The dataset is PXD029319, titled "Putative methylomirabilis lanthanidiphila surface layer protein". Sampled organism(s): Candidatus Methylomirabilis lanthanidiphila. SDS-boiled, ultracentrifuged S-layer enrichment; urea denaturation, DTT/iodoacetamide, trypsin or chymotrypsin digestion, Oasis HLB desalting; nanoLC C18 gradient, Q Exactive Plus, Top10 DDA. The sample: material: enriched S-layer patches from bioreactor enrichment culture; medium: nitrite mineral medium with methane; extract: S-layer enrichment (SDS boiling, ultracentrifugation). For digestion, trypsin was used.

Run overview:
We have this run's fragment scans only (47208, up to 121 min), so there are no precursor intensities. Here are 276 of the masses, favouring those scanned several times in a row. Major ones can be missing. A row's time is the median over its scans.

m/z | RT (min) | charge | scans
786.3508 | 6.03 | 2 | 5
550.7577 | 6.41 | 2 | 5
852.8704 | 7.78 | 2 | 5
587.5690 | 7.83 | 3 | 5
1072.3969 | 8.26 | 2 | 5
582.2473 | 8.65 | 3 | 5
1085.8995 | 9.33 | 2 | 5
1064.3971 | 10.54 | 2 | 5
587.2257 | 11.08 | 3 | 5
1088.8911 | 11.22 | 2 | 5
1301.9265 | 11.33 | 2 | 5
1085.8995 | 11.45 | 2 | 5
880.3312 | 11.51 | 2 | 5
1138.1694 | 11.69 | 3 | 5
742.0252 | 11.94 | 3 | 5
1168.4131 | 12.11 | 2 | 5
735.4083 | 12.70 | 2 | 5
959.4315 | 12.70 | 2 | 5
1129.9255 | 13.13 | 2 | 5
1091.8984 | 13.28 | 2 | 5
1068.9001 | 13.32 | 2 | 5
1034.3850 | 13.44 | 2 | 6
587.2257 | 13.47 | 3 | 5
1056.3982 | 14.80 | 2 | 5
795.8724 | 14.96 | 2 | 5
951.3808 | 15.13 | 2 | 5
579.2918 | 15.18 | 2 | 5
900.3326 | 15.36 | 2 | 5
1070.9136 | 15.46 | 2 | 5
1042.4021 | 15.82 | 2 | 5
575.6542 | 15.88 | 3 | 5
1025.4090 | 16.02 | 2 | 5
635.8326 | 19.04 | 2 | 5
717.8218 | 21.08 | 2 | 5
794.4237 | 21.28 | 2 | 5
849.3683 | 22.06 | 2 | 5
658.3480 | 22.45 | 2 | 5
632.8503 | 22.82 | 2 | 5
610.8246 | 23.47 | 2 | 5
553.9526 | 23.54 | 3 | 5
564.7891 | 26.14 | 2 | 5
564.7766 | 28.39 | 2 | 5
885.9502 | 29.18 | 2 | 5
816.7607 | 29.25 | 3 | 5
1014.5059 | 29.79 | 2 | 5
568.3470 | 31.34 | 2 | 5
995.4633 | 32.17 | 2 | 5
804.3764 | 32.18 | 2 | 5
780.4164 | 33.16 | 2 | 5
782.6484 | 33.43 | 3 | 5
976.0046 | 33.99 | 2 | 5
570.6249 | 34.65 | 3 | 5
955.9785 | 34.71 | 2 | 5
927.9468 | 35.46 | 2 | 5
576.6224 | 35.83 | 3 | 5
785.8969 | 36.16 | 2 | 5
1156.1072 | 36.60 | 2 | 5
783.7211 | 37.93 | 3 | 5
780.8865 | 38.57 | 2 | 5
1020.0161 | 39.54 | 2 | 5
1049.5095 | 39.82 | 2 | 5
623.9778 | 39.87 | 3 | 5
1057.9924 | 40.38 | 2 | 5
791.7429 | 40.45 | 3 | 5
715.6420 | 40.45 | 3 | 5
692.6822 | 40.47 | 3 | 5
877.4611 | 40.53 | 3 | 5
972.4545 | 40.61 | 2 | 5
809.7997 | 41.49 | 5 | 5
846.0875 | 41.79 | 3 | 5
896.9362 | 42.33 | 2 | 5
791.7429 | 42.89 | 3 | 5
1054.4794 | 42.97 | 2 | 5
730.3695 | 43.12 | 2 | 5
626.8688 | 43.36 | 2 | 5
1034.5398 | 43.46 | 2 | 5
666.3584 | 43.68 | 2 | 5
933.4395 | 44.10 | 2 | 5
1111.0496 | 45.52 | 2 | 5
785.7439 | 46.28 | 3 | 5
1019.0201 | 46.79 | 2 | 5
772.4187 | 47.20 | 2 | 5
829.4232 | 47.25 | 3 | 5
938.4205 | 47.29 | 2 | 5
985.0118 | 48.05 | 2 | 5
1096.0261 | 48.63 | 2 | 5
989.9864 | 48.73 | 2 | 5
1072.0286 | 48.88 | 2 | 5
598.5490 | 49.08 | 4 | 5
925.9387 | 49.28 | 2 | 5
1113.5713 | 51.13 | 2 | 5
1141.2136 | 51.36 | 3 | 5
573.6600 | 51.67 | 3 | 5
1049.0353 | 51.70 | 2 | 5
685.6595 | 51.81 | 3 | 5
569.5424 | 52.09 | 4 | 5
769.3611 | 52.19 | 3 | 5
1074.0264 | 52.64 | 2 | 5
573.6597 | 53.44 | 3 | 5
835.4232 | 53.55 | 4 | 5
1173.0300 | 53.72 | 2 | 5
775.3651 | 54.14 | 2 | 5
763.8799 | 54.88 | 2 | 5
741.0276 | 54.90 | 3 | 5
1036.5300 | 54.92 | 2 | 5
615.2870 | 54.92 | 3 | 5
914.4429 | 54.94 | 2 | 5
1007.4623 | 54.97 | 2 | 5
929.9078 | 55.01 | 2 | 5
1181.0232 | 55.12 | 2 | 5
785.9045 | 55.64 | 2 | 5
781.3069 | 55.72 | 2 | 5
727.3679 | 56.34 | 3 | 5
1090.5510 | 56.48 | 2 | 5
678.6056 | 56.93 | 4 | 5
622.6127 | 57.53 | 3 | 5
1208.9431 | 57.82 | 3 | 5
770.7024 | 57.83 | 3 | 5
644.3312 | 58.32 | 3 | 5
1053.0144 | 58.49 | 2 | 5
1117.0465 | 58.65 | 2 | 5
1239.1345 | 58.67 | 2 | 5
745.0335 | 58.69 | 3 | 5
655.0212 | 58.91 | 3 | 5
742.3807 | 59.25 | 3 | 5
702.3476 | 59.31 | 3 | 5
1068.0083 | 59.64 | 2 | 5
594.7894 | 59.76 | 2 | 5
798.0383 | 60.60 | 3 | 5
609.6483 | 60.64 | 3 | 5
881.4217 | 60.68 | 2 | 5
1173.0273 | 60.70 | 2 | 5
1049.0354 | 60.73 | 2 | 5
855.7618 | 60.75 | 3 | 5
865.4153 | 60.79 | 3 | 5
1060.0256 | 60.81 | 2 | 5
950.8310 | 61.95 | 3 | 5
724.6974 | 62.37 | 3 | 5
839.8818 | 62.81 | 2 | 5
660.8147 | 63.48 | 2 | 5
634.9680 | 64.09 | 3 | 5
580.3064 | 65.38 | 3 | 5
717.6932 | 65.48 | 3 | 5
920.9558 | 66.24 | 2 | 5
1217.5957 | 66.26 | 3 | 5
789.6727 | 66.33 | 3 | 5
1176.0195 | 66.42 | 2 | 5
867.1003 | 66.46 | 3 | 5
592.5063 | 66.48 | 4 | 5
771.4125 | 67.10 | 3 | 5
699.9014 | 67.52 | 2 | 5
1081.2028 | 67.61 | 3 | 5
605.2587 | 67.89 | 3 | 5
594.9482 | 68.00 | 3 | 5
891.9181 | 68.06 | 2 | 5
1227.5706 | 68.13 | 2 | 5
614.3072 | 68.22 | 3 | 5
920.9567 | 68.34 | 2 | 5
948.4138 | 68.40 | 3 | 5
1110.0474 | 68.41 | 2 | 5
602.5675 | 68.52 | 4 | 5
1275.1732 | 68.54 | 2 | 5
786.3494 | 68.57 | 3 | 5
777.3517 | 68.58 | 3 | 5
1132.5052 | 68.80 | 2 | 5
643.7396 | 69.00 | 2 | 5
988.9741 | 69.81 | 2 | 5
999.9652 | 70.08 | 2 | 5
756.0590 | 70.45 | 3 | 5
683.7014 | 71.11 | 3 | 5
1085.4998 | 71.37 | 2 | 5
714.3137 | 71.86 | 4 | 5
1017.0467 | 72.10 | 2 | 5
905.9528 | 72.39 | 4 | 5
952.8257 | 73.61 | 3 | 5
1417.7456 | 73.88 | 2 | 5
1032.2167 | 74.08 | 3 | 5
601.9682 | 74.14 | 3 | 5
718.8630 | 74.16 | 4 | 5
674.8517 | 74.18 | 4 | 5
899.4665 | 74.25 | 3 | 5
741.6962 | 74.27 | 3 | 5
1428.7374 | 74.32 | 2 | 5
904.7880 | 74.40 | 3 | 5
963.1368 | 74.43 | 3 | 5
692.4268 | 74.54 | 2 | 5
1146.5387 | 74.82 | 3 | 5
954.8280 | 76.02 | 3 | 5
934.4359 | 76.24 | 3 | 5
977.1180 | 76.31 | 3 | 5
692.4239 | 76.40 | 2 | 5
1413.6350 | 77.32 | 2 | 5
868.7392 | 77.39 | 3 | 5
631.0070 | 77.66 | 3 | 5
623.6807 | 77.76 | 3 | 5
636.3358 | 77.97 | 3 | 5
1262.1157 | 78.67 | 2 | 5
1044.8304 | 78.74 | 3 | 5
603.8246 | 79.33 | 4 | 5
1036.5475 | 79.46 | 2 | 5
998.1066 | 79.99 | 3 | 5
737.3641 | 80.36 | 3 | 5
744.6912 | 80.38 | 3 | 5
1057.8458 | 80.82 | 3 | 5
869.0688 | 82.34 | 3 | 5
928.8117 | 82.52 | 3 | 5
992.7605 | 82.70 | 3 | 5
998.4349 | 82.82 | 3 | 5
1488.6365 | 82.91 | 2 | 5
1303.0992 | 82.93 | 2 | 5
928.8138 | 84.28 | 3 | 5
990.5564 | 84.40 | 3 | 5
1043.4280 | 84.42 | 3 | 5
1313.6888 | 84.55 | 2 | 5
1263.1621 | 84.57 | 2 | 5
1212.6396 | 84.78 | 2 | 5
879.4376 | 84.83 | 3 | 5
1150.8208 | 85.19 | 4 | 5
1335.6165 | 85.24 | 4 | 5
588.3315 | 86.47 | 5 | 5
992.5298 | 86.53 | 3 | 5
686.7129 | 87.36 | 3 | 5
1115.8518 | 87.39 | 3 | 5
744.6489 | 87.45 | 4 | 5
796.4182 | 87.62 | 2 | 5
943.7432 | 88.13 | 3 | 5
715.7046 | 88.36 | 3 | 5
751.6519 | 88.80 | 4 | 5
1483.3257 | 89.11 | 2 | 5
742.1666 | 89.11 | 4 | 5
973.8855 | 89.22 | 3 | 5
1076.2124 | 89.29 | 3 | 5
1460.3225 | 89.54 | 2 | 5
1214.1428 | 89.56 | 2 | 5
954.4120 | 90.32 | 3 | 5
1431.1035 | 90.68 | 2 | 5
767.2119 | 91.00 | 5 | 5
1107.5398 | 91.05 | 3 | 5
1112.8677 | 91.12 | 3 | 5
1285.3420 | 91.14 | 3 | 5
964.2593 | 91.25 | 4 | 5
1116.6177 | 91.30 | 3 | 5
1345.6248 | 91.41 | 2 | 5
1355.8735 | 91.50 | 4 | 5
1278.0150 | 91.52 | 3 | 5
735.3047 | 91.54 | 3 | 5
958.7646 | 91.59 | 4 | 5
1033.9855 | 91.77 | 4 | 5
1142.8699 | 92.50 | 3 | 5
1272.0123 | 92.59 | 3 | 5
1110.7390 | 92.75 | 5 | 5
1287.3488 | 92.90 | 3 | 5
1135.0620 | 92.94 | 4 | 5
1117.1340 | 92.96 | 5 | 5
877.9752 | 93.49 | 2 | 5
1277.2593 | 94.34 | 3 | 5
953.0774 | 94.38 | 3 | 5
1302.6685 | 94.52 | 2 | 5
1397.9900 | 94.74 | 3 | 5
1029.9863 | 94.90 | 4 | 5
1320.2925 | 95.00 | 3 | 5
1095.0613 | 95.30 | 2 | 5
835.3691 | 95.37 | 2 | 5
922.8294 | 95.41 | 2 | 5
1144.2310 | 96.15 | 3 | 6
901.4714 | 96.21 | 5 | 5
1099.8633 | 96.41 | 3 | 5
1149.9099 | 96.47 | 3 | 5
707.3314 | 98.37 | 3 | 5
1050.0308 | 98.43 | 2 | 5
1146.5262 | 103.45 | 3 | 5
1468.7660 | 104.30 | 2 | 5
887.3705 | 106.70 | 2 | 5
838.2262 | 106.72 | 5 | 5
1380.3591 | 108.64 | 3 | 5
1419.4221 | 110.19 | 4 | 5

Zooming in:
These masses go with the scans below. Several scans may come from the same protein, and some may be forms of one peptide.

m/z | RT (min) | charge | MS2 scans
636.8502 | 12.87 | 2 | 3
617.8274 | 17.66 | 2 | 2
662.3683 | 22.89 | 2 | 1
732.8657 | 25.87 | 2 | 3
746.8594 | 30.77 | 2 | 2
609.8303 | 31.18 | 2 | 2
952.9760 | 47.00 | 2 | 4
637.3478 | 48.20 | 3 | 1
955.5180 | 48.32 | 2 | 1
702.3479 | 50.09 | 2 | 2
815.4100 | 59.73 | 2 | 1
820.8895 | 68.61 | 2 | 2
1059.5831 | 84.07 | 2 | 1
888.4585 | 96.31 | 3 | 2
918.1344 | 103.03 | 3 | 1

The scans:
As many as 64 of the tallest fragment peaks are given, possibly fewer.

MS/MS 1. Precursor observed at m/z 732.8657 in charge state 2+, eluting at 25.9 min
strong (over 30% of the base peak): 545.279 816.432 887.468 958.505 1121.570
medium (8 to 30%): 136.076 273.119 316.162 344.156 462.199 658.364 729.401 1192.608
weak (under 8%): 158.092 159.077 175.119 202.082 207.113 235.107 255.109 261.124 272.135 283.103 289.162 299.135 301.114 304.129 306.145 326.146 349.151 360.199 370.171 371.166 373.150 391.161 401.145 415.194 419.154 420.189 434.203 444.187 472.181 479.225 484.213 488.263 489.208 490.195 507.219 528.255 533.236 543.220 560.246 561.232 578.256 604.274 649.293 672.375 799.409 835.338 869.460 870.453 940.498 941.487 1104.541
ID: ASNAYAASALGQANR
Estimated confidence: confident, 99%
Explained peaks:
* 136.076 = imm. Y
* 158.092 = y1-NH3
* 159.077 = b2
* 175.119 = y1
* 202.082 = internal SN
* 207.113 = internal AY-CO
* 235.107 = internal AY
* 255.109 = b3-H2O
* 272.135 = y2-NH3
* 273.119 = b3
* 289.162 = y2
* 306.145 = internal AYA
* 316.162 = a4
* 326.146 = b4-H2O
* 344.156 = b4
* 349.151 = internal NAY
* 360.199 = y3
* 371.166 = internal GQAN
* 420.189 = internal NAYA
* 479.225 = a5
* 489.208 = b5-H2O
* 490.195 = b5-NH3
* 507.219 = b5
* 528.255 = y5-NH3
* 545.279 = y5
* 560.246 = b6-H2O
* 561.232 = b6-NH3
* 578.256 = b6
* 649.293 = b7
* 658.364 = y6
* 729.401 = y7
* 799.409 = y8-NH3
* 816.432 = y8
* 869.460 = y9-H2O
* 887.468 = y9
* 940.498 = y10-H2O
* 941.487 = y10-NH3
* 958.505 = y10
* 1104.541 = y11-NH3
* 1121.570 = y11
* 1192.608 = y12

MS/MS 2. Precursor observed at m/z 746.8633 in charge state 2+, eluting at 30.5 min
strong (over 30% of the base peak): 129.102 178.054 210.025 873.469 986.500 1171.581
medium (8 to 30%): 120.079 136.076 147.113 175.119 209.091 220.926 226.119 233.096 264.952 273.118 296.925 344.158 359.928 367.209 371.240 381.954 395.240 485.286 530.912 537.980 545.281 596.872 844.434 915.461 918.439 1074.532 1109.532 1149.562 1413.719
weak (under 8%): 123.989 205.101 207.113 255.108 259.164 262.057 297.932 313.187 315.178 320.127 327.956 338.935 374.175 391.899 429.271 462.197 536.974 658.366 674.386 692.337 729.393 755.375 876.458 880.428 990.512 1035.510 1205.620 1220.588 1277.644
Compared with scan 1, this peptide measures about 28.00 Da heavier. The peaks in common include scan 1's b3, b4, y1, y5, y6 and y7. Moved by the same mass: scan 1's y8 to 844.434, y9 to 915.461, y10 to 986.500, y11 to 1149.562, y12 to 1220.588.
ID: ASNAYAAS[Formyl]ALGQANR
Estimated confidence: fairly confident, 90%
Explained peaks:
* 136.076 = imm. Y
* 175.119 = y1
* 255.108 = b3-H2O
* 273.118 = b3
* 344.158 = b4
* 545.281 = y5
* 658.366 = y6
* 729.393 = y7
* 844.434 = y8
* 915.461 = y9
* 986.500 = y10
* 1149.562 = y11
* 1220.588 = y12

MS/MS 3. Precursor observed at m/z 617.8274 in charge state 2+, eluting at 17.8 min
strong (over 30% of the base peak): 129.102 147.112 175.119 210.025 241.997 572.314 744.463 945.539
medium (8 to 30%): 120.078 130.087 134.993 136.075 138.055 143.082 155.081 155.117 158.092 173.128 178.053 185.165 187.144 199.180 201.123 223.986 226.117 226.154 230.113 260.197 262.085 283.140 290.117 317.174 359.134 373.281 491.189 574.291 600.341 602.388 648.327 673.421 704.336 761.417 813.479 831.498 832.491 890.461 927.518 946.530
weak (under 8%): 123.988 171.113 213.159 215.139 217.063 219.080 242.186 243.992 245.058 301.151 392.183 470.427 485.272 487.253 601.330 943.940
ID: AAM[Oxidation]NSAATQILK
Estimated confidence: confident, 99%
Explained peaks:
* 129.102 = y1-H2O
* 130.087 = y1-NH3
* 143.082 = b2
* 147.112 = y1
* 226.117 = b3-CH4SO
* 230.113 = internal SAA
* 242.186 = y2-H2O
* 260.197 = y2
* 283.140 = internal ATQ-H2O
* 290.117 = b3
* 301.151 = internal ATQ
* 373.281 = y3
* 491.189 = b5
* 602.388 = y5
* 673.421 = y6
* 744.463 = y7
* 813.479 = y8-H2O
* 831.498 = y8
* 927.518 = y9-H2O
* 945.539 = y9

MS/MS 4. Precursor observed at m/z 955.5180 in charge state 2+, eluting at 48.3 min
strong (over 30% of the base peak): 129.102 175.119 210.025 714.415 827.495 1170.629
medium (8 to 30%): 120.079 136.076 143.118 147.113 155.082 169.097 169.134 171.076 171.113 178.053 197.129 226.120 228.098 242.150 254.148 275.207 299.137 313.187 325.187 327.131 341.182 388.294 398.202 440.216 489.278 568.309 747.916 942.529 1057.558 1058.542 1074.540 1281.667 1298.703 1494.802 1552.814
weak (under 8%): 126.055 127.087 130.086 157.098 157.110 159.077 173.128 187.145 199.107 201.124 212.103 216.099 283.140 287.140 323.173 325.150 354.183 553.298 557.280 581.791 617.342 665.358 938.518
ID: AVTSGPVQLDDIPNDLKK
Estimated confidence: confident, 99%
Explained peaks:
* 127.087 = internal GP-CO
* 129.102 = y1-H2O
* 130.086 = y1-NH3
* 143.118 = a2
* 147.113 = y1
* 155.082 = internal GP
* 169.134 = internal PV-CO
* 171.113 = b2
* 173.128 = internal VT-CO
* 197.129 = internal PV
* 201.124 = internal VT
* 212.103 = internal PN
* 242.150 = internal QL
* 254.148 = b3-H2O
* 275.207 = y2
* 325.187 = internal PVQ
* 327.131 = internal PND
* 341.182 = b4-H2O
* 388.294 = y3
* 398.202 = b5-H2O
* 440.216 = internal DIPN
* 553.298 = internal PVQLD
* 568.309 = internal PNDLK
* 714.415 = y6
* 747.916 = y13²⁺
* 827.495 = y7
* 942.529 = y8
* 1057.558 = y9
* 1170.629 = y10
* 1281.667 = y11-NH3
* 1298.703 = y11
* 1494.802 = y13

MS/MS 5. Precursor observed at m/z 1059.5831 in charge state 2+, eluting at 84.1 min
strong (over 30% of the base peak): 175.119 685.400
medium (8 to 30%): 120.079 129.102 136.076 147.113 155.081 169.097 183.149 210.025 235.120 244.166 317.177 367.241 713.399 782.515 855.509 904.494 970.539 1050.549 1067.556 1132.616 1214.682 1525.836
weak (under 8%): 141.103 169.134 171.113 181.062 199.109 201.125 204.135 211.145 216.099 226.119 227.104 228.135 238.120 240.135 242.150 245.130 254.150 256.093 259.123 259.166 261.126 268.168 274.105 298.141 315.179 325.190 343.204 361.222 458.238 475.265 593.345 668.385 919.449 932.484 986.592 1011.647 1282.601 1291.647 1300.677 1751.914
ID: LPRPEPVDLDELLNTLQR
Estimated confidence: leaning, 75%
Explained peaks:
* 175.119 = y1
* 183.149 = a2
* 211.145 = b2
* 367.241 = b3
* 593.345 = b5
* 904.494 = b8
* 1132.616 = b10
* 1214.682 = y10
* 1525.836 = y13
* 1751.914 = y15

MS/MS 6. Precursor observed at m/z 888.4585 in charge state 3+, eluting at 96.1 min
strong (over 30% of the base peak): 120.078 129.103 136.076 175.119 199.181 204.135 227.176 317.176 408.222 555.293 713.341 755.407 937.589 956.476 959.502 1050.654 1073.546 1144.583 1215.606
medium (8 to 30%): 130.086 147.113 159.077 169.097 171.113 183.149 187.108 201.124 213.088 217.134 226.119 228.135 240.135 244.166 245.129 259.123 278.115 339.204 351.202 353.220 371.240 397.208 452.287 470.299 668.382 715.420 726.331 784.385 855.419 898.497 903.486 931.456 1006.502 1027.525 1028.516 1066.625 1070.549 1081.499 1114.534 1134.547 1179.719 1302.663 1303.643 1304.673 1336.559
ID: LLGSVVANGSFTSQSAANGFSLFGFGK
Estimated confidence: confident, 99%
Explained peaks:
* 120.078 = imm. F
* 129.103 = y1-H2O
* 130.086 = y1-NH3
* 147.113 = y1
* 159.077 = internal SA
* 171.113 = internal LG
* 187.108 = y2-NH3
* 199.181 = a2
* 201.124 = internal SL
* 204.135 = y2
* 227.176 = b2
* 351.202 = y3
* 353.220 = b4-H2O
* 408.222 = y4
* 452.287 = b5-H2O
* 470.299 = b5
* 555.293 = y5
* 668.382 = y6
* 755.407 = y7
* 898.497 = b10
* 959.502 = y9
* 1073.546 = y10
* 1144.583 = y11
* 1215.606 = y12
* 1302.663 = y13

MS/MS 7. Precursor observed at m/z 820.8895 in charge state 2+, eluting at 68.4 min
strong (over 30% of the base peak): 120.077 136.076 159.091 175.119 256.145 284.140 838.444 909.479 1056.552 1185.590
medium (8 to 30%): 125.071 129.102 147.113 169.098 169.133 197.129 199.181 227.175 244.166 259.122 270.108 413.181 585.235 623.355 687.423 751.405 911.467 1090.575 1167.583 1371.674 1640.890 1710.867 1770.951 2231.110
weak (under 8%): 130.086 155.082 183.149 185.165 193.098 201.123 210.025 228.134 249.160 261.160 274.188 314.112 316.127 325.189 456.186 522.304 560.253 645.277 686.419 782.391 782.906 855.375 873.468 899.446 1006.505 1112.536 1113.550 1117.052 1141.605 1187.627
ID: GDPWEFASQTTFVR
Estimated confidence: confident, 99%
Explained peaks:
* 159.091 = imm. W
* 175.119 = y1
* 256.145 = internal PW-CO
* 270.108 = b3
* 274.188 = y2
* 284.140 = internal PW
* 316.127 = internal WE
* 413.181 = internal PWE
* 456.186 = b4
* 522.304 = y4
* 560.253 = internal PWEF
* 585.235 = b5
* 623.355 = y5
* 751.405 = y6
* 838.444 = y7
* 909.479 = y8
* 1056.552 = y9
* 1167.583 = y10-H2O
* 1185.590 = y10
* 1371.674 = y11

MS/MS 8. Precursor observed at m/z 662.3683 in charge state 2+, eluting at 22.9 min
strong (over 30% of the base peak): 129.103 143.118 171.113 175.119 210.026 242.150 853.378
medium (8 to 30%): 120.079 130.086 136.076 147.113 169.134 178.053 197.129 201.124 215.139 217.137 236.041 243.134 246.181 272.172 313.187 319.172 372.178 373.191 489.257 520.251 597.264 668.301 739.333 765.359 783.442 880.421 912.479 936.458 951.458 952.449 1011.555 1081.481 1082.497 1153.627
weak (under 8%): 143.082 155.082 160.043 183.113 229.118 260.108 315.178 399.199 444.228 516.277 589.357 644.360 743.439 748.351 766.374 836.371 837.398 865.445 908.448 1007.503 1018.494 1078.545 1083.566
ID: AVAAVEGHTIEVK
Estimated confidence: confident, 99%
Explained peaks:
* 129.103 = y1-H2O
* 130.086 = y1-NH3
* 143.118 = a2
* 147.113 = y1
* 171.113 = b2
* 242.150 = b3
* 246.181 = y2
* 313.187 = b4
* 589.357 = y5
* 783.442 = y7
* 912.479 = y8
* 1011.555 = y9
* 1078.545 = b11
* 1153.627 = y11

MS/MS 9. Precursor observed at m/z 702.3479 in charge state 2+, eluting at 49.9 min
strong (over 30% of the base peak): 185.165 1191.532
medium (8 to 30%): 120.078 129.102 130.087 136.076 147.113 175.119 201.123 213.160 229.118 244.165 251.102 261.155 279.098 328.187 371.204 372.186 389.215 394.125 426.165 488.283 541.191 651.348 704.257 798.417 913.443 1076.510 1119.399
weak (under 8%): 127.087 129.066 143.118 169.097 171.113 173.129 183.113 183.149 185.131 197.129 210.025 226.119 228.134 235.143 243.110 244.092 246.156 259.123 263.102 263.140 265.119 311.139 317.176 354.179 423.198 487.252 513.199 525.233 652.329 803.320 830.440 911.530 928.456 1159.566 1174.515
ID: VIDYDFYVQNK
Estimated confidence: confident, 99%
Explained peaks:
* 129.102 = y1-H2O
* 130.087 = y1-NH3
* 136.076 = imm. Y
* 147.113 = y1
* 185.165 = a2
* 201.123 = internal ID-CO
* 213.160 = b2
* 228.134 = internal VQ
* 229.118 = internal ID
* 235.143 = internal YV-CO
* 243.110 = internal QN
* 251.102 = internal DY-CO
* 261.155 = y2
* 263.102 = internal DF
* 263.140 = internal YV
* 279.098 = internal DY
* 311.139 = internal FY
* 328.187 = b3
* 371.204 = y3-H2O
* 372.186 = y3-NH3
* 389.215 = y3
* 394.125 = internal DYD
* 426.165 = internal YDF
* 488.283 = y4
* 525.233 = internal DFYV
* 541.191 = internal DYDF
* 651.348 = y5
* 798.417 = y6
* 913.443 = y7
* 1076.510 = y8
* 1174.515 = y9-NH3
* 1191.532 = y9

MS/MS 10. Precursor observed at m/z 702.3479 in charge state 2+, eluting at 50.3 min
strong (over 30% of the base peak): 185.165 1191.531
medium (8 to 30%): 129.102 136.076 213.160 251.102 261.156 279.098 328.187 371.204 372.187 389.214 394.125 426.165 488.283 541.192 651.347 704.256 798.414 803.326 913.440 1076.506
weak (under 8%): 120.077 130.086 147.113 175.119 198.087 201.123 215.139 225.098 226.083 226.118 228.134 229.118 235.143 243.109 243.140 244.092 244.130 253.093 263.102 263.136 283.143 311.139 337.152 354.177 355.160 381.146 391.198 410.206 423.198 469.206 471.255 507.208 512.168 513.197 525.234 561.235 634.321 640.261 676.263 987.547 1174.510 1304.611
Same precursor as scan 9 and at about the same time. Shared peaks include that scan's y2, y3, y4, y5, y6, y7, y8 and y9.
ID: VIDYDFYVQNK
Estimated confidence: confident, 99%
Explained peaks:
* 129.102 = y1-H2O
* 130.086 = y1-NH3
* 136.076 = imm. Y
* 147.113 = y1
* 185.165 = a2
* 201.123 = internal ID-CO
* 213.160 = b2
* 228.134 = internal VQ
* 229.118 = internal ID
* 243.109 = internal QN
* 244.130 = y2-NH3
* 251.102 = internal DY-CO
* 261.156 = y2
* 263.102 = internal DF
* 279.098 = internal DY
* 283.143 = internal FY-CO
* 311.139 = internal FY
* 328.187 = b3
* 371.204 = y3-H2O
* 372.187 = y3-NH3
* 389.214 = y3
* 391.198 = y6-NH3²⁺
* 394.125 = internal DYD
* 410.206 = internal FYV
* 426.165 = internal YDF
* 471.255 = y4-NH3
* 488.283 = y4
* 507.208 = internal IDYD
* 525.234 = internal DFYV
* 541.192 = internal DYDF
* 634.321 = y5-NH3
* 651.347 = y5
* 798.414 = y6
* 913.440 = y7
* 1076.506 = y8
* 1174.510 = y9-NH3
* 1191.531 = y9
* 1304.611 = y10

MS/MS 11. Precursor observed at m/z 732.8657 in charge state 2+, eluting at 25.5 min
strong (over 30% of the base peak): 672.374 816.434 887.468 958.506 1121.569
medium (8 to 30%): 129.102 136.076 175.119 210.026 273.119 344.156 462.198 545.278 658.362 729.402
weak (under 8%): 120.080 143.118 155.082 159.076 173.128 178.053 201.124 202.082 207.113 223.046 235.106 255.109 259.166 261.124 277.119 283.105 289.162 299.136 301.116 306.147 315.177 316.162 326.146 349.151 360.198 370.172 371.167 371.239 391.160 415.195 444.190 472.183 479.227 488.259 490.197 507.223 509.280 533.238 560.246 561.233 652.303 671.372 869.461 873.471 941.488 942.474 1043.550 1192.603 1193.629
The same precursor as scan 1 and at about the same time. Recurring here: that scan's y5, y6, y7, y8, y9, y10, y11 and y12.
ID: ASNAYAASALGQANR
Estimated confidence: confident, 99%
Explained peaks:
* 136.076 = imm. Y
* 159.076 = b2
* 175.119 = y1
* 202.082 = internal SN
* 207.113 = internal AY-CO
* 235.106 = internal AY
* 255.109 = b3-H2O
* 273.119 = b3
* 289.162 = y2
* 306.147 = internal AYA
* 316.162 = a4
* 326.146 = b4-H2O
* 344.156 = b4
* 349.151 = internal NAY
* 360.198 = y3
* 371.167 = internal GQAN
* 479.227 = a5
* 488.259 = y4
* 490.197 = b5-NH3
* 507.223 = b5
* 545.278 = y5
* 560.246 = b6-H2O
* 561.233 = b6-NH3
* 658.362 = y6
* 729.402 = y7
* 816.434 = y8
* 869.461 = y9-H2O
* 887.468 = y9
* 941.488 = y10-NH3
* 958.506 = y10
* 1121.569 = y11
* 1192.603 = y12

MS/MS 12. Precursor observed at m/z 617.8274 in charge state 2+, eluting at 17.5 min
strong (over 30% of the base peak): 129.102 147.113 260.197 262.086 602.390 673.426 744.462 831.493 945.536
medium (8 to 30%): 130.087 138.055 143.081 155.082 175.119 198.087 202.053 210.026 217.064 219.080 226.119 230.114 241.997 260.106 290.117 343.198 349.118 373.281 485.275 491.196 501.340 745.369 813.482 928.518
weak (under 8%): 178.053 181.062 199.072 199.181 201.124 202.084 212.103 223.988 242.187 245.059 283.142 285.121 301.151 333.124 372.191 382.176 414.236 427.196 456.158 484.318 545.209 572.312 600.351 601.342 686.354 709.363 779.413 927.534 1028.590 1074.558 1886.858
The same precursor as scan 3 and at about the same time. Recurring here: scan 3's y1, y2, y3, y5, y6, y7, y8 and y9.
ID: AAM[Oxidation]NSAATQILK
Estimated confidence: confident, 99%
Explained peaks:
* 129.102 = y1-H2O
* 130.087 = y1-NH3
* 143.081 = b2
* 147.113 = y1
* 202.084 = internal NS
* 212.103 = internal TQ-H2O
* 219.080 = internal AM[Oxidation]
* 226.119 = b3-CH4SO
* 230.114 = internal TQ
* 242.187 = y2-H2O
* 260.197 = y2
* 262.086 = internal M[Oxidation]N
* 283.142 = internal ATQ-H2O
* 290.117 = b3
* 301.151 = internal ATQ
* 333.124 = internal AM[Oxidation]N
* 343.198 = internal TQI
* 349.118 = internal M[Oxidation]NS
* 372.191 = internal AATQ
* 373.281 = y3
* 414.236 = internal ATQI
* 427.196 = b5-CH4SO
* 484.318 = y4-NH3
* 491.196 = b5
* 501.340 = y4
* 602.390 = y5
* 673.426 = y6
* 744.462 = y7
* 813.482 = y8-H2O
* 831.493 = y8
* 927.534 = y9-H2O
* 928.518 = y9-NH3
* 945.536 = y9
* 1074.558 = y10-H2O

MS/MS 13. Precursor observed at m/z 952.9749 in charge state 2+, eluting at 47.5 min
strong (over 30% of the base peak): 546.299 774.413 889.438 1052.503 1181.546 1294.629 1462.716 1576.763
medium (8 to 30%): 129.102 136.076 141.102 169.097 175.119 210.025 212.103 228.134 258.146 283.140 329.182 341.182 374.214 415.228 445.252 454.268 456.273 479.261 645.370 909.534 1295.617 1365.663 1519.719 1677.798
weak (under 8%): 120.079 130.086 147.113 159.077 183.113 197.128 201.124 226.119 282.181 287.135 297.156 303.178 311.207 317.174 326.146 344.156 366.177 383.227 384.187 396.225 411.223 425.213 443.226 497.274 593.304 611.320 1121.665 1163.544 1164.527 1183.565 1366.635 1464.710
ID: AGVTGGPALEYDEVTAAQR
Estimated confidence: confident, 99%
Explained peaks:
* 136.076 = imm. Y
* 141.102 = internal PA-CO
* 159.077 = internal TG
* 169.097 = internal PA
* 175.119 = y1
* 183.113 = internal VT-H2O
* 201.124 = internal VT
* 212.103 = internal GGP
* 226.119 = internal GPA
* 228.134 = b3
* 258.146 = internal GVT
* 282.181 = internal PAL
* 283.140 = internal GGPA
* 303.178 = y2
* 329.182 = b4
* 374.214 = y3
* 411.223 = internal PALE
* 415.228 = a6
* 425.213 = b6-H2O
* 443.226 = b6
* 445.252 = y4
* 546.299 = y5
* 593.304 = b8-H2O
* 611.320 = b8
* 645.370 = y6
* 774.413 = y7
* 889.438 = y8
* 1052.503 = y9
* 1163.544 = y10-H2O
* 1164.527 = y10-NH3
* 1181.546 = y10
* 1294.629 = y11
* 1365.663 = y12
* 1462.716 = y13
* 1576.763 = y15
* 1677.798 = y16

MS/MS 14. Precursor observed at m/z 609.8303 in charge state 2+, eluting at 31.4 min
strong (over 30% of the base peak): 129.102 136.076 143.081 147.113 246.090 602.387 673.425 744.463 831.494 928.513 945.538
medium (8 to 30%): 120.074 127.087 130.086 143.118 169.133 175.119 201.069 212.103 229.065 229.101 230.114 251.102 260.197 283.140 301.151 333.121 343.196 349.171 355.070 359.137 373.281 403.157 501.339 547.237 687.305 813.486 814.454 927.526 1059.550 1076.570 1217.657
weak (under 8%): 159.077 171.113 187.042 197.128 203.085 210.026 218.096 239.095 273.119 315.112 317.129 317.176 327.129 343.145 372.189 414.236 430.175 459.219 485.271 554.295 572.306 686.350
Relative to scan 3, the neutral mass is about 15.99 Da lighter. The peaks in common include scan 3's y1, y2, y3, y5, y6, y7, y8 and y9.
ID: AAMNSAATQILK
Estimated confidence: confident, 99%
Explained peaks:
* 129.102 = y1-H2O
* 130.086 = y1-NH3
* 143.081 = b2
* 147.113 = y1
* 159.077 = internal SA
* 203.085 = internal AM
* 212.103 = internal TQ-H2O
* 218.096 = internal MN-CO
* 230.114 = internal TQ
* 246.090 = internal MN
* 260.197 = y2
* 273.119 = internal NSA
* 283.140 = internal ATQ-H2O
* 301.151 = internal ATQ
* 315.112 = internal MNS-H2O
* 317.129 = internal AMN
* 333.121 = internal MNS
* 343.196 = internal TQI
* 372.189 = internal AATQ
* 373.281 = y3
* 414.236 = internal ATQI
* 501.339 = y4
* 602.387 = y5
* 673.425 = y6
* 744.463 = y7
* 813.486 = y8-H2O
* 831.494 = y8
* 927.526 = y9-H2O
* 928.513 = y9-NH3
* 945.538 = y9
* 1059.550 = y10-NH3
* 1076.570 = y10

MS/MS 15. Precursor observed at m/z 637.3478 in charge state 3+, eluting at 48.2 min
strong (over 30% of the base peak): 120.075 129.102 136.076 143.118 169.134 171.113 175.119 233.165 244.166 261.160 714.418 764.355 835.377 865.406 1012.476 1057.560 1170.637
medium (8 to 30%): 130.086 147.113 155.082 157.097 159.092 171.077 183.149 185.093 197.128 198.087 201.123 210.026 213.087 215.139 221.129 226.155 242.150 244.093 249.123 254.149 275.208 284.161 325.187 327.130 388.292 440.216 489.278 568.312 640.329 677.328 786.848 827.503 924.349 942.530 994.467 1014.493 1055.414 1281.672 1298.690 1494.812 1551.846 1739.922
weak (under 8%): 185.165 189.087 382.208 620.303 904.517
The same neutral mass as scan 4, at another charge and at about the same time. Recurring here: that scan's y3, y6, y7, y8, y9, y10, y11 and y13.
ID: AVTSGPVQLDDIPNDLKK
Estimated confidence: confident, 99%
Explained peaks:
* 129.102 = y1-H2O
* 130.086 = y1-NH3
* 143.118 = a2
* 147.113 = y1
* 171.113 = b2
* 244.166 = a3
* 254.149 = b3-H2O
* 275.208 = y2
* 325.187 = internal PVQ
* 327.130 = internal PND
* 382.208 = internal GPVQ
* 388.292 = y3
* 440.216 = internal DIPN
* 568.312 = internal PNDLK
* 714.418 = y6
* 827.503 = y7
* 942.530 = y8
* 1057.560 = y9
* 1170.637 = y10
* 1281.672 = y11-NH3
* 1298.690 = y11
* 1494.812 = y13
* 1551.846 = y14
* 1739.922 = y16

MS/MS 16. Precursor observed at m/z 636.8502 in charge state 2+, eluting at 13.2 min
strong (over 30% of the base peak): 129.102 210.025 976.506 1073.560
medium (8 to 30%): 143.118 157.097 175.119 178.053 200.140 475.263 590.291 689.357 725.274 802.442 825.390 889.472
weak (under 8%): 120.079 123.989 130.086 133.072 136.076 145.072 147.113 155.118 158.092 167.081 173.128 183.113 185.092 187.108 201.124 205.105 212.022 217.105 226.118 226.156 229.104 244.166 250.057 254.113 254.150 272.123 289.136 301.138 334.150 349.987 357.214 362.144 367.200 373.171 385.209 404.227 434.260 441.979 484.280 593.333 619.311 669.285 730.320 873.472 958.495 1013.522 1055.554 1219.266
ID: AKPSSLVDATQR
Estimated confidence: confident, 99%
Explained peaks:
* 157.097 = internal PS-CO
* 158.092 = y1-NH3
* 167.081 = internal PS-H2O
* 173.128 = internal SL-CO
* 175.119 = y1
* 183.113 = b2-NH3
* 185.092 = internal PS
* 200.140 = b2
* 201.124 = internal SL
* 226.156 = internal KP
* 254.113 = internal PSS-H2O
* 272.123 = internal PSS
* 367.200 = b4-NH3
* 385.209 = internal PSSL
* 404.227 = y3
* 475.263 = y4
* 484.280 = internal PSSLV
* 590.291 = y5
* 689.357 = y6
* 802.442 = y7
* 889.472 = y8
* 958.495 = y9-H2O
* 976.506 = y9
* 1055.554 = y10-H2O
* 1073.560 = y10

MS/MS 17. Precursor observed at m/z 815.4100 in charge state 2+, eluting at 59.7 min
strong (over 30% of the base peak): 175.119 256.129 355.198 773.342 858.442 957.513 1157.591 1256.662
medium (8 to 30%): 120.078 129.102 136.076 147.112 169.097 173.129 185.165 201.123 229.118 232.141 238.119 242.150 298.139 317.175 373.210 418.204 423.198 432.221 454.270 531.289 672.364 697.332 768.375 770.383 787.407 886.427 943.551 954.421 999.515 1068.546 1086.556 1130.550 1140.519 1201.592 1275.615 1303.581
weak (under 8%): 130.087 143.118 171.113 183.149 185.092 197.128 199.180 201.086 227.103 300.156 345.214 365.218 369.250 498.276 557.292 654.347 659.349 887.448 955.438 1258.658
ID: VESIAMLIPEDQER
Estimated confidence: confident, 99%
Explained peaks:
* 175.119 = y1
* 201.123 = a2
* 229.118 = b2
* 298.139 = b3-H2O
* 432.221 = y3
* 773.342 = y6
* 886.427 = y7
* 999.515 = y8
* 1130.550 = y9
* 1201.592 = y10

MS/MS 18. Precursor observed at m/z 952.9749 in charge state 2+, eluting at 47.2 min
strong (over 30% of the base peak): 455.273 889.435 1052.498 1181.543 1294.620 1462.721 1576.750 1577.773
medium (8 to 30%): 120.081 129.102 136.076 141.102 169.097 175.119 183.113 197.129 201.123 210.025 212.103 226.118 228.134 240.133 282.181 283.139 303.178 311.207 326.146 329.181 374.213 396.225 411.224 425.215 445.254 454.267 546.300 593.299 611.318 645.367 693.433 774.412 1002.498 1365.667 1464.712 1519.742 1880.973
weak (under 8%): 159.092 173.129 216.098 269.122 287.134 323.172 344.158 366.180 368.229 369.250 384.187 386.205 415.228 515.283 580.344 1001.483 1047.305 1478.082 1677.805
The same precursor as scan 13 and at about the same time. Shared peaks include scan 13's y8, y9, y10, y11, y12, y13, y15 and y16.
ID: AGVTGGPALEYDEVTAAQR
Estimated confidence: confident, 99%
Explained peaks:
* 136.076 = imm. Y
* 141.102 = internal PA-CO
* 169.097 = internal PA
* 173.129 = internal VT-CO
* 175.119 = y1
* 183.113 = internal VT-H2O
* 201.123 = internal VT
* 212.103 = internal GGP
* 216.098 = internal TGG
* 226.118 = internal GPA
* 228.134 = b3
* 282.181 = internal PAL
* 283.139 = internal GGPA
* 303.178 = y2
* 329.181 = b4
* 374.213 = y3
* 386.205 = b5
* 411.224 = internal PALE
* 425.215 = b6-H2O
* 445.254 = y4
* 546.300 = y5
* 593.299 = b8-H2O
* 611.318 = b8
* 645.367 = y6
* 774.412 = y7
* 889.435 = y8
* 1052.498 = y9
* 1181.543 = y10
* 1294.620 = y11
* 1365.667 = y12
* 1462.721 = y13
* 1519.742 = y14
* 1576.750 = y15
* 1677.805 = y16

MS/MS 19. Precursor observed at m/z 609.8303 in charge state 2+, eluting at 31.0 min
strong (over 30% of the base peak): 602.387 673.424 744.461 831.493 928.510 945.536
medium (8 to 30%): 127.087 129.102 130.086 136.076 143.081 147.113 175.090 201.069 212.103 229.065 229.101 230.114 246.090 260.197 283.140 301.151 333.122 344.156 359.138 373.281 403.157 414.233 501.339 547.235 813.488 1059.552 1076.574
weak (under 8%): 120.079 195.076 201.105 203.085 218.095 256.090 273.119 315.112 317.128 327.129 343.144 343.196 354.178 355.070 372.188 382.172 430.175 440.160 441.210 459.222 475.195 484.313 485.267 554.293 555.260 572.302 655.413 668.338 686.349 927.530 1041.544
The same precursor as scan 14 and at about the same time. The peaks in common include that scan's y3, y4, y5, y6, y7, y8, y9 and y10.
ID: AAMNSAATQILK
Estimated confidence: confident, 99%
Explained peaks:
* 129.102 = y1-H2O
* 130.086 = y1-NH3
* 143.081 = b2
* 147.113 = y1
* 175.090 = internal AM-CO
* 203.085 = internal AM
* 212.103 = internal TQ-H2O
* 218.095 = internal MN-CO
* 230.114 = internal TQ
* 246.090 = internal MN
* 260.197 = y2
* 273.119 = internal NSA
* 283.140 = internal ATQ-H2O
* 301.151 = internal ATQ
* 315.112 = internal MNS-H2O
* 317.128 = internal AMN
* 333.122 = internal MNS
* 343.196 = internal TQI
* 344.156 = internal NSAA
* 372.188 = internal AATQ
* 373.281 = y3
* 414.233 = internal ATQI
* 475.195 = b5
* 484.313 = y4-NH3
* 501.339 = y4
* 602.387 = y5
* 655.413 = y6-H2O
* 673.424 = y6
* 744.461 = y7
* 813.488 = y8-H2O
* 831.493 = y8
* 927.530 = y9-H2O
* 928.510 = y9-NH3
* 945.536 = y9
* 1059.552 = y10-NH3
* 1076.574 = y10

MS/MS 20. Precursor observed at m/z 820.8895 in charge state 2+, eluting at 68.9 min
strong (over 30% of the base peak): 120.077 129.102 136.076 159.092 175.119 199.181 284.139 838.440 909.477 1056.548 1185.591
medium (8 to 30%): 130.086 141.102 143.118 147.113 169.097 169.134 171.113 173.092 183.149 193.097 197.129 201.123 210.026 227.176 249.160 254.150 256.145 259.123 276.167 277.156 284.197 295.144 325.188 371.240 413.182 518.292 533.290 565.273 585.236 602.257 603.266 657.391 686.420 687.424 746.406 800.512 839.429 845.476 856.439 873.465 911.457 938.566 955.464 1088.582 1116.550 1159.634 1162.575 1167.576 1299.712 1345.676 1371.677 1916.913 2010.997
Same precursor as scan 7 and at about the same time. Recurring here: that scan's b5, y1, y7, y8, y9, y10 and y11.
ID: GDPWEFASQTTFVR
Estimated confidence: fairly confident, 90%
Explained peaks:
* 159.092 = imm. W
* 175.119 = y1
* 413.182 = internal PWE
* 585.236 = b5
* 838.440 = y7
* 909.477 = y8
* 1056.548 = y9
* 1167.576 = y10-H2O
* 1185.591 = y10
* 1371.677 = y11

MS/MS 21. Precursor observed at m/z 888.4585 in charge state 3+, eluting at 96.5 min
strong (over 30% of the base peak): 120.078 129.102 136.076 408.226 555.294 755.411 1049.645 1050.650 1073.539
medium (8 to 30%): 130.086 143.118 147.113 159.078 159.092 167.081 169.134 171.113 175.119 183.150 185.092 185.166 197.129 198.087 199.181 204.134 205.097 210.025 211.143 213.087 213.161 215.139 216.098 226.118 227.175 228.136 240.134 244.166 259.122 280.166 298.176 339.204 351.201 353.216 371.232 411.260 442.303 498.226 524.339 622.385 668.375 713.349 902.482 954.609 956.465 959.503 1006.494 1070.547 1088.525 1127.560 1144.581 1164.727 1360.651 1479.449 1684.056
Same precursor as scan 6 and at about the same time. The peaks in common include scan 6's y3, y4, y5, y6, y7, y9, y10 and y11.
ID: LLGSVVANGSFTSQSAANGFSLFGFGK
Estimated confidence: confident, 99%
Explained peaks:
* 120.078 = imm. F
* 129.102 = y1-H2O
* 130.086 = y1-NH3
* 147.113 = y1
* 199.181 = a2
* 204.134 = y2
* 227.175 = b2
* 351.201 = y3
* 353.216 = b4-H2O
* 371.232 = b4
* 408.226 = y4
* 555.294 = y5
* 622.385 = b7-H2O
* 668.375 = y6
* 755.411 = y7
* 902.482 = y8
* 959.503 = y9
* 1073.539 = y10
* 1088.525 = y22-H2O²⁺
* 1127.560 = y11-NH3
* 1144.581 = y11

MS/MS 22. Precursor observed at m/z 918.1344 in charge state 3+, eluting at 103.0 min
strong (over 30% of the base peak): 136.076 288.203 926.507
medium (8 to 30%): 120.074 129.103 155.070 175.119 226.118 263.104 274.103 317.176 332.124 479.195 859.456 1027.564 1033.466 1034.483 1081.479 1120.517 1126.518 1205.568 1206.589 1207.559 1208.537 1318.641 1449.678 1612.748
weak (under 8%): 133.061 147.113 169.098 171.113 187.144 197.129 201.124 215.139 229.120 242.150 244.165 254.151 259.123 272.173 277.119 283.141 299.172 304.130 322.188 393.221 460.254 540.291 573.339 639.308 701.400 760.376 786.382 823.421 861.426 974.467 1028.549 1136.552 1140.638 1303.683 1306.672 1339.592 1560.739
ID: FDLTSLEDHFLMYLTPQQLGDLR
Estimated confidence: confident, 99%
Explained peaks:
* 136.076 = imm. Y
* 171.113 = internal LG
* 175.119 = y1
* 187.144 = internal LT-CO
* 197.129 = internal LT-H2O
* 201.124 = internal SL
* 215.139 = internal LT
* 226.118 = internal PQ
* 229.120 = internal DL
* 242.150 = internal QL
* 263.104 = b2
* 288.203 = y2
* 299.172 = internal QLG
* 460.254 = y4
* 573.339 = y5
* 639.308 = internal PQQLGD
* 701.400 = y6
* 926.507 = y8
* 1027.564 = y9
* 1140.638 = y10
* 1205.568 = b10
* 1303.683 = y11
* 1318.641 = b11
* 1449.678 = b12
* 1612.748 = b13

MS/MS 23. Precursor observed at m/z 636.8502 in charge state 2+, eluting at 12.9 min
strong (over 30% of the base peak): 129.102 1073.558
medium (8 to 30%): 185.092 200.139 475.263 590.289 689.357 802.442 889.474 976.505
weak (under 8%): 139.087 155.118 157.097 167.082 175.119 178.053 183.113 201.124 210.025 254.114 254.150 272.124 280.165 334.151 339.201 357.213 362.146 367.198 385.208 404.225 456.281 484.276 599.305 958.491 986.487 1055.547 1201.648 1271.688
Same precursor as scan 16 and at about the same time. Recurring here: scan 16's y3, y4, y5, y6, y7, y8, y9 and y10.
ID: AKPSSLVDATQR
Estimated confidence: confident, 99%
Explained peaks:
* 157.097 = internal PS-CO
* 167.082 = internal PS-H2O
* 175.119 = y1
* 183.113 = b2-NH3
* 185.092 = internal PS
* 200.139 = b2
* 201.124 = internal SL
* 254.114 = internal PSS-H2O
* 272.124 = internal PSS
* 280.165 = b3-NH3
* 367.198 = b4-NH3
* 385.208 = internal PSSL
* 404.225 = y3
* 475.263 = y4
* 484.276 = internal PSSLV
* 590.289 = y5
* 599.305 = internal PSSLVD
* 689.357 = y6
* 802.442 = y7
* 889.474 = y8
* 958.491 = y9-H2O
* 976.505 = y9
* 1055.547 = y10-H2O
* 1073.558 = y10
* 1201.648 = y11

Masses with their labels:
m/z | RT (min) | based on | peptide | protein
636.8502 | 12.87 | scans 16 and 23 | AKPSSLVDATQR | Curli production assembly/transport component CsgG (A0A564ZHC2)
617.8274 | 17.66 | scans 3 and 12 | AAM[Oxidation]NSAATQILK | Curli production assembly/transport component CsgG (A0A564ZHC2)
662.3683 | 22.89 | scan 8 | AVAAVEGHTIEVK | ydgH
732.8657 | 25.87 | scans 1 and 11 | ASNAYAASALGQANR | Curli production assembly/transport component CsgG (A0A564ZHC2)
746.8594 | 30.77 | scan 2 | ASNAYAAS[Formyl]ALGQANR | Curli production assembly/transport component CsgG (A0A564ZHC2)
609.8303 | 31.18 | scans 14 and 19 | AAMNSAATQILK | Curli production assembly/transport component CsgG (A0A564ZHC2)
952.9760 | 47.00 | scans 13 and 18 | AGVTGGPALEYDEVTAAQR | ydgH
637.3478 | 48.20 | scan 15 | AVTSGPVQLDDIPNDLKK | ydgH
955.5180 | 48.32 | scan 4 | AVTSGPVQLDDIPNDLKK | ydgH
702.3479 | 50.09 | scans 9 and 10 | VIDYDFYVQNK | Curli production assembly/transport component CsgG (A0A564ZHC2)
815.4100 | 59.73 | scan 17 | VESIAMLIPEDQER | ydgH
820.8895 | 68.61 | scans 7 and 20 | GDPWEFASQTTFVR | ydgH
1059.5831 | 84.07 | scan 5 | LPRPEPVDLDELLNTLQR (uncertain) | ydgH, if the peptide is right
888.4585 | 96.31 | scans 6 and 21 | LLGSVVANGSFTSQSAANGFSLFGFGK | Curli production assembly/transport component CsgG (A0A564ZHC2)
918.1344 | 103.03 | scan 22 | FDLTSLEDHFLMYLTPQQLGDLR | ydgH

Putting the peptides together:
- Scans 1, 2, 3, 6, 9, 10, 11, 12, 14, 16, 19, 21 and 23: 5 peptides of Curli production assembly/transport component CsgG (MELA_01068, A0A564ZHC2). These scans cover residues 25-47 and 134-187 of its 193 residues.
- Scans 4, 7, 8, 13, 15, 17, 18, 20 and 22: 6 peptides of Membrane protein YdgH (ydgH, A0A564ZPE4). These scans cover residues 106-128, 273-291, 458-470, 576-589, 698-715 and 732-745 of its 957 residues. Scan 5 may belong here too.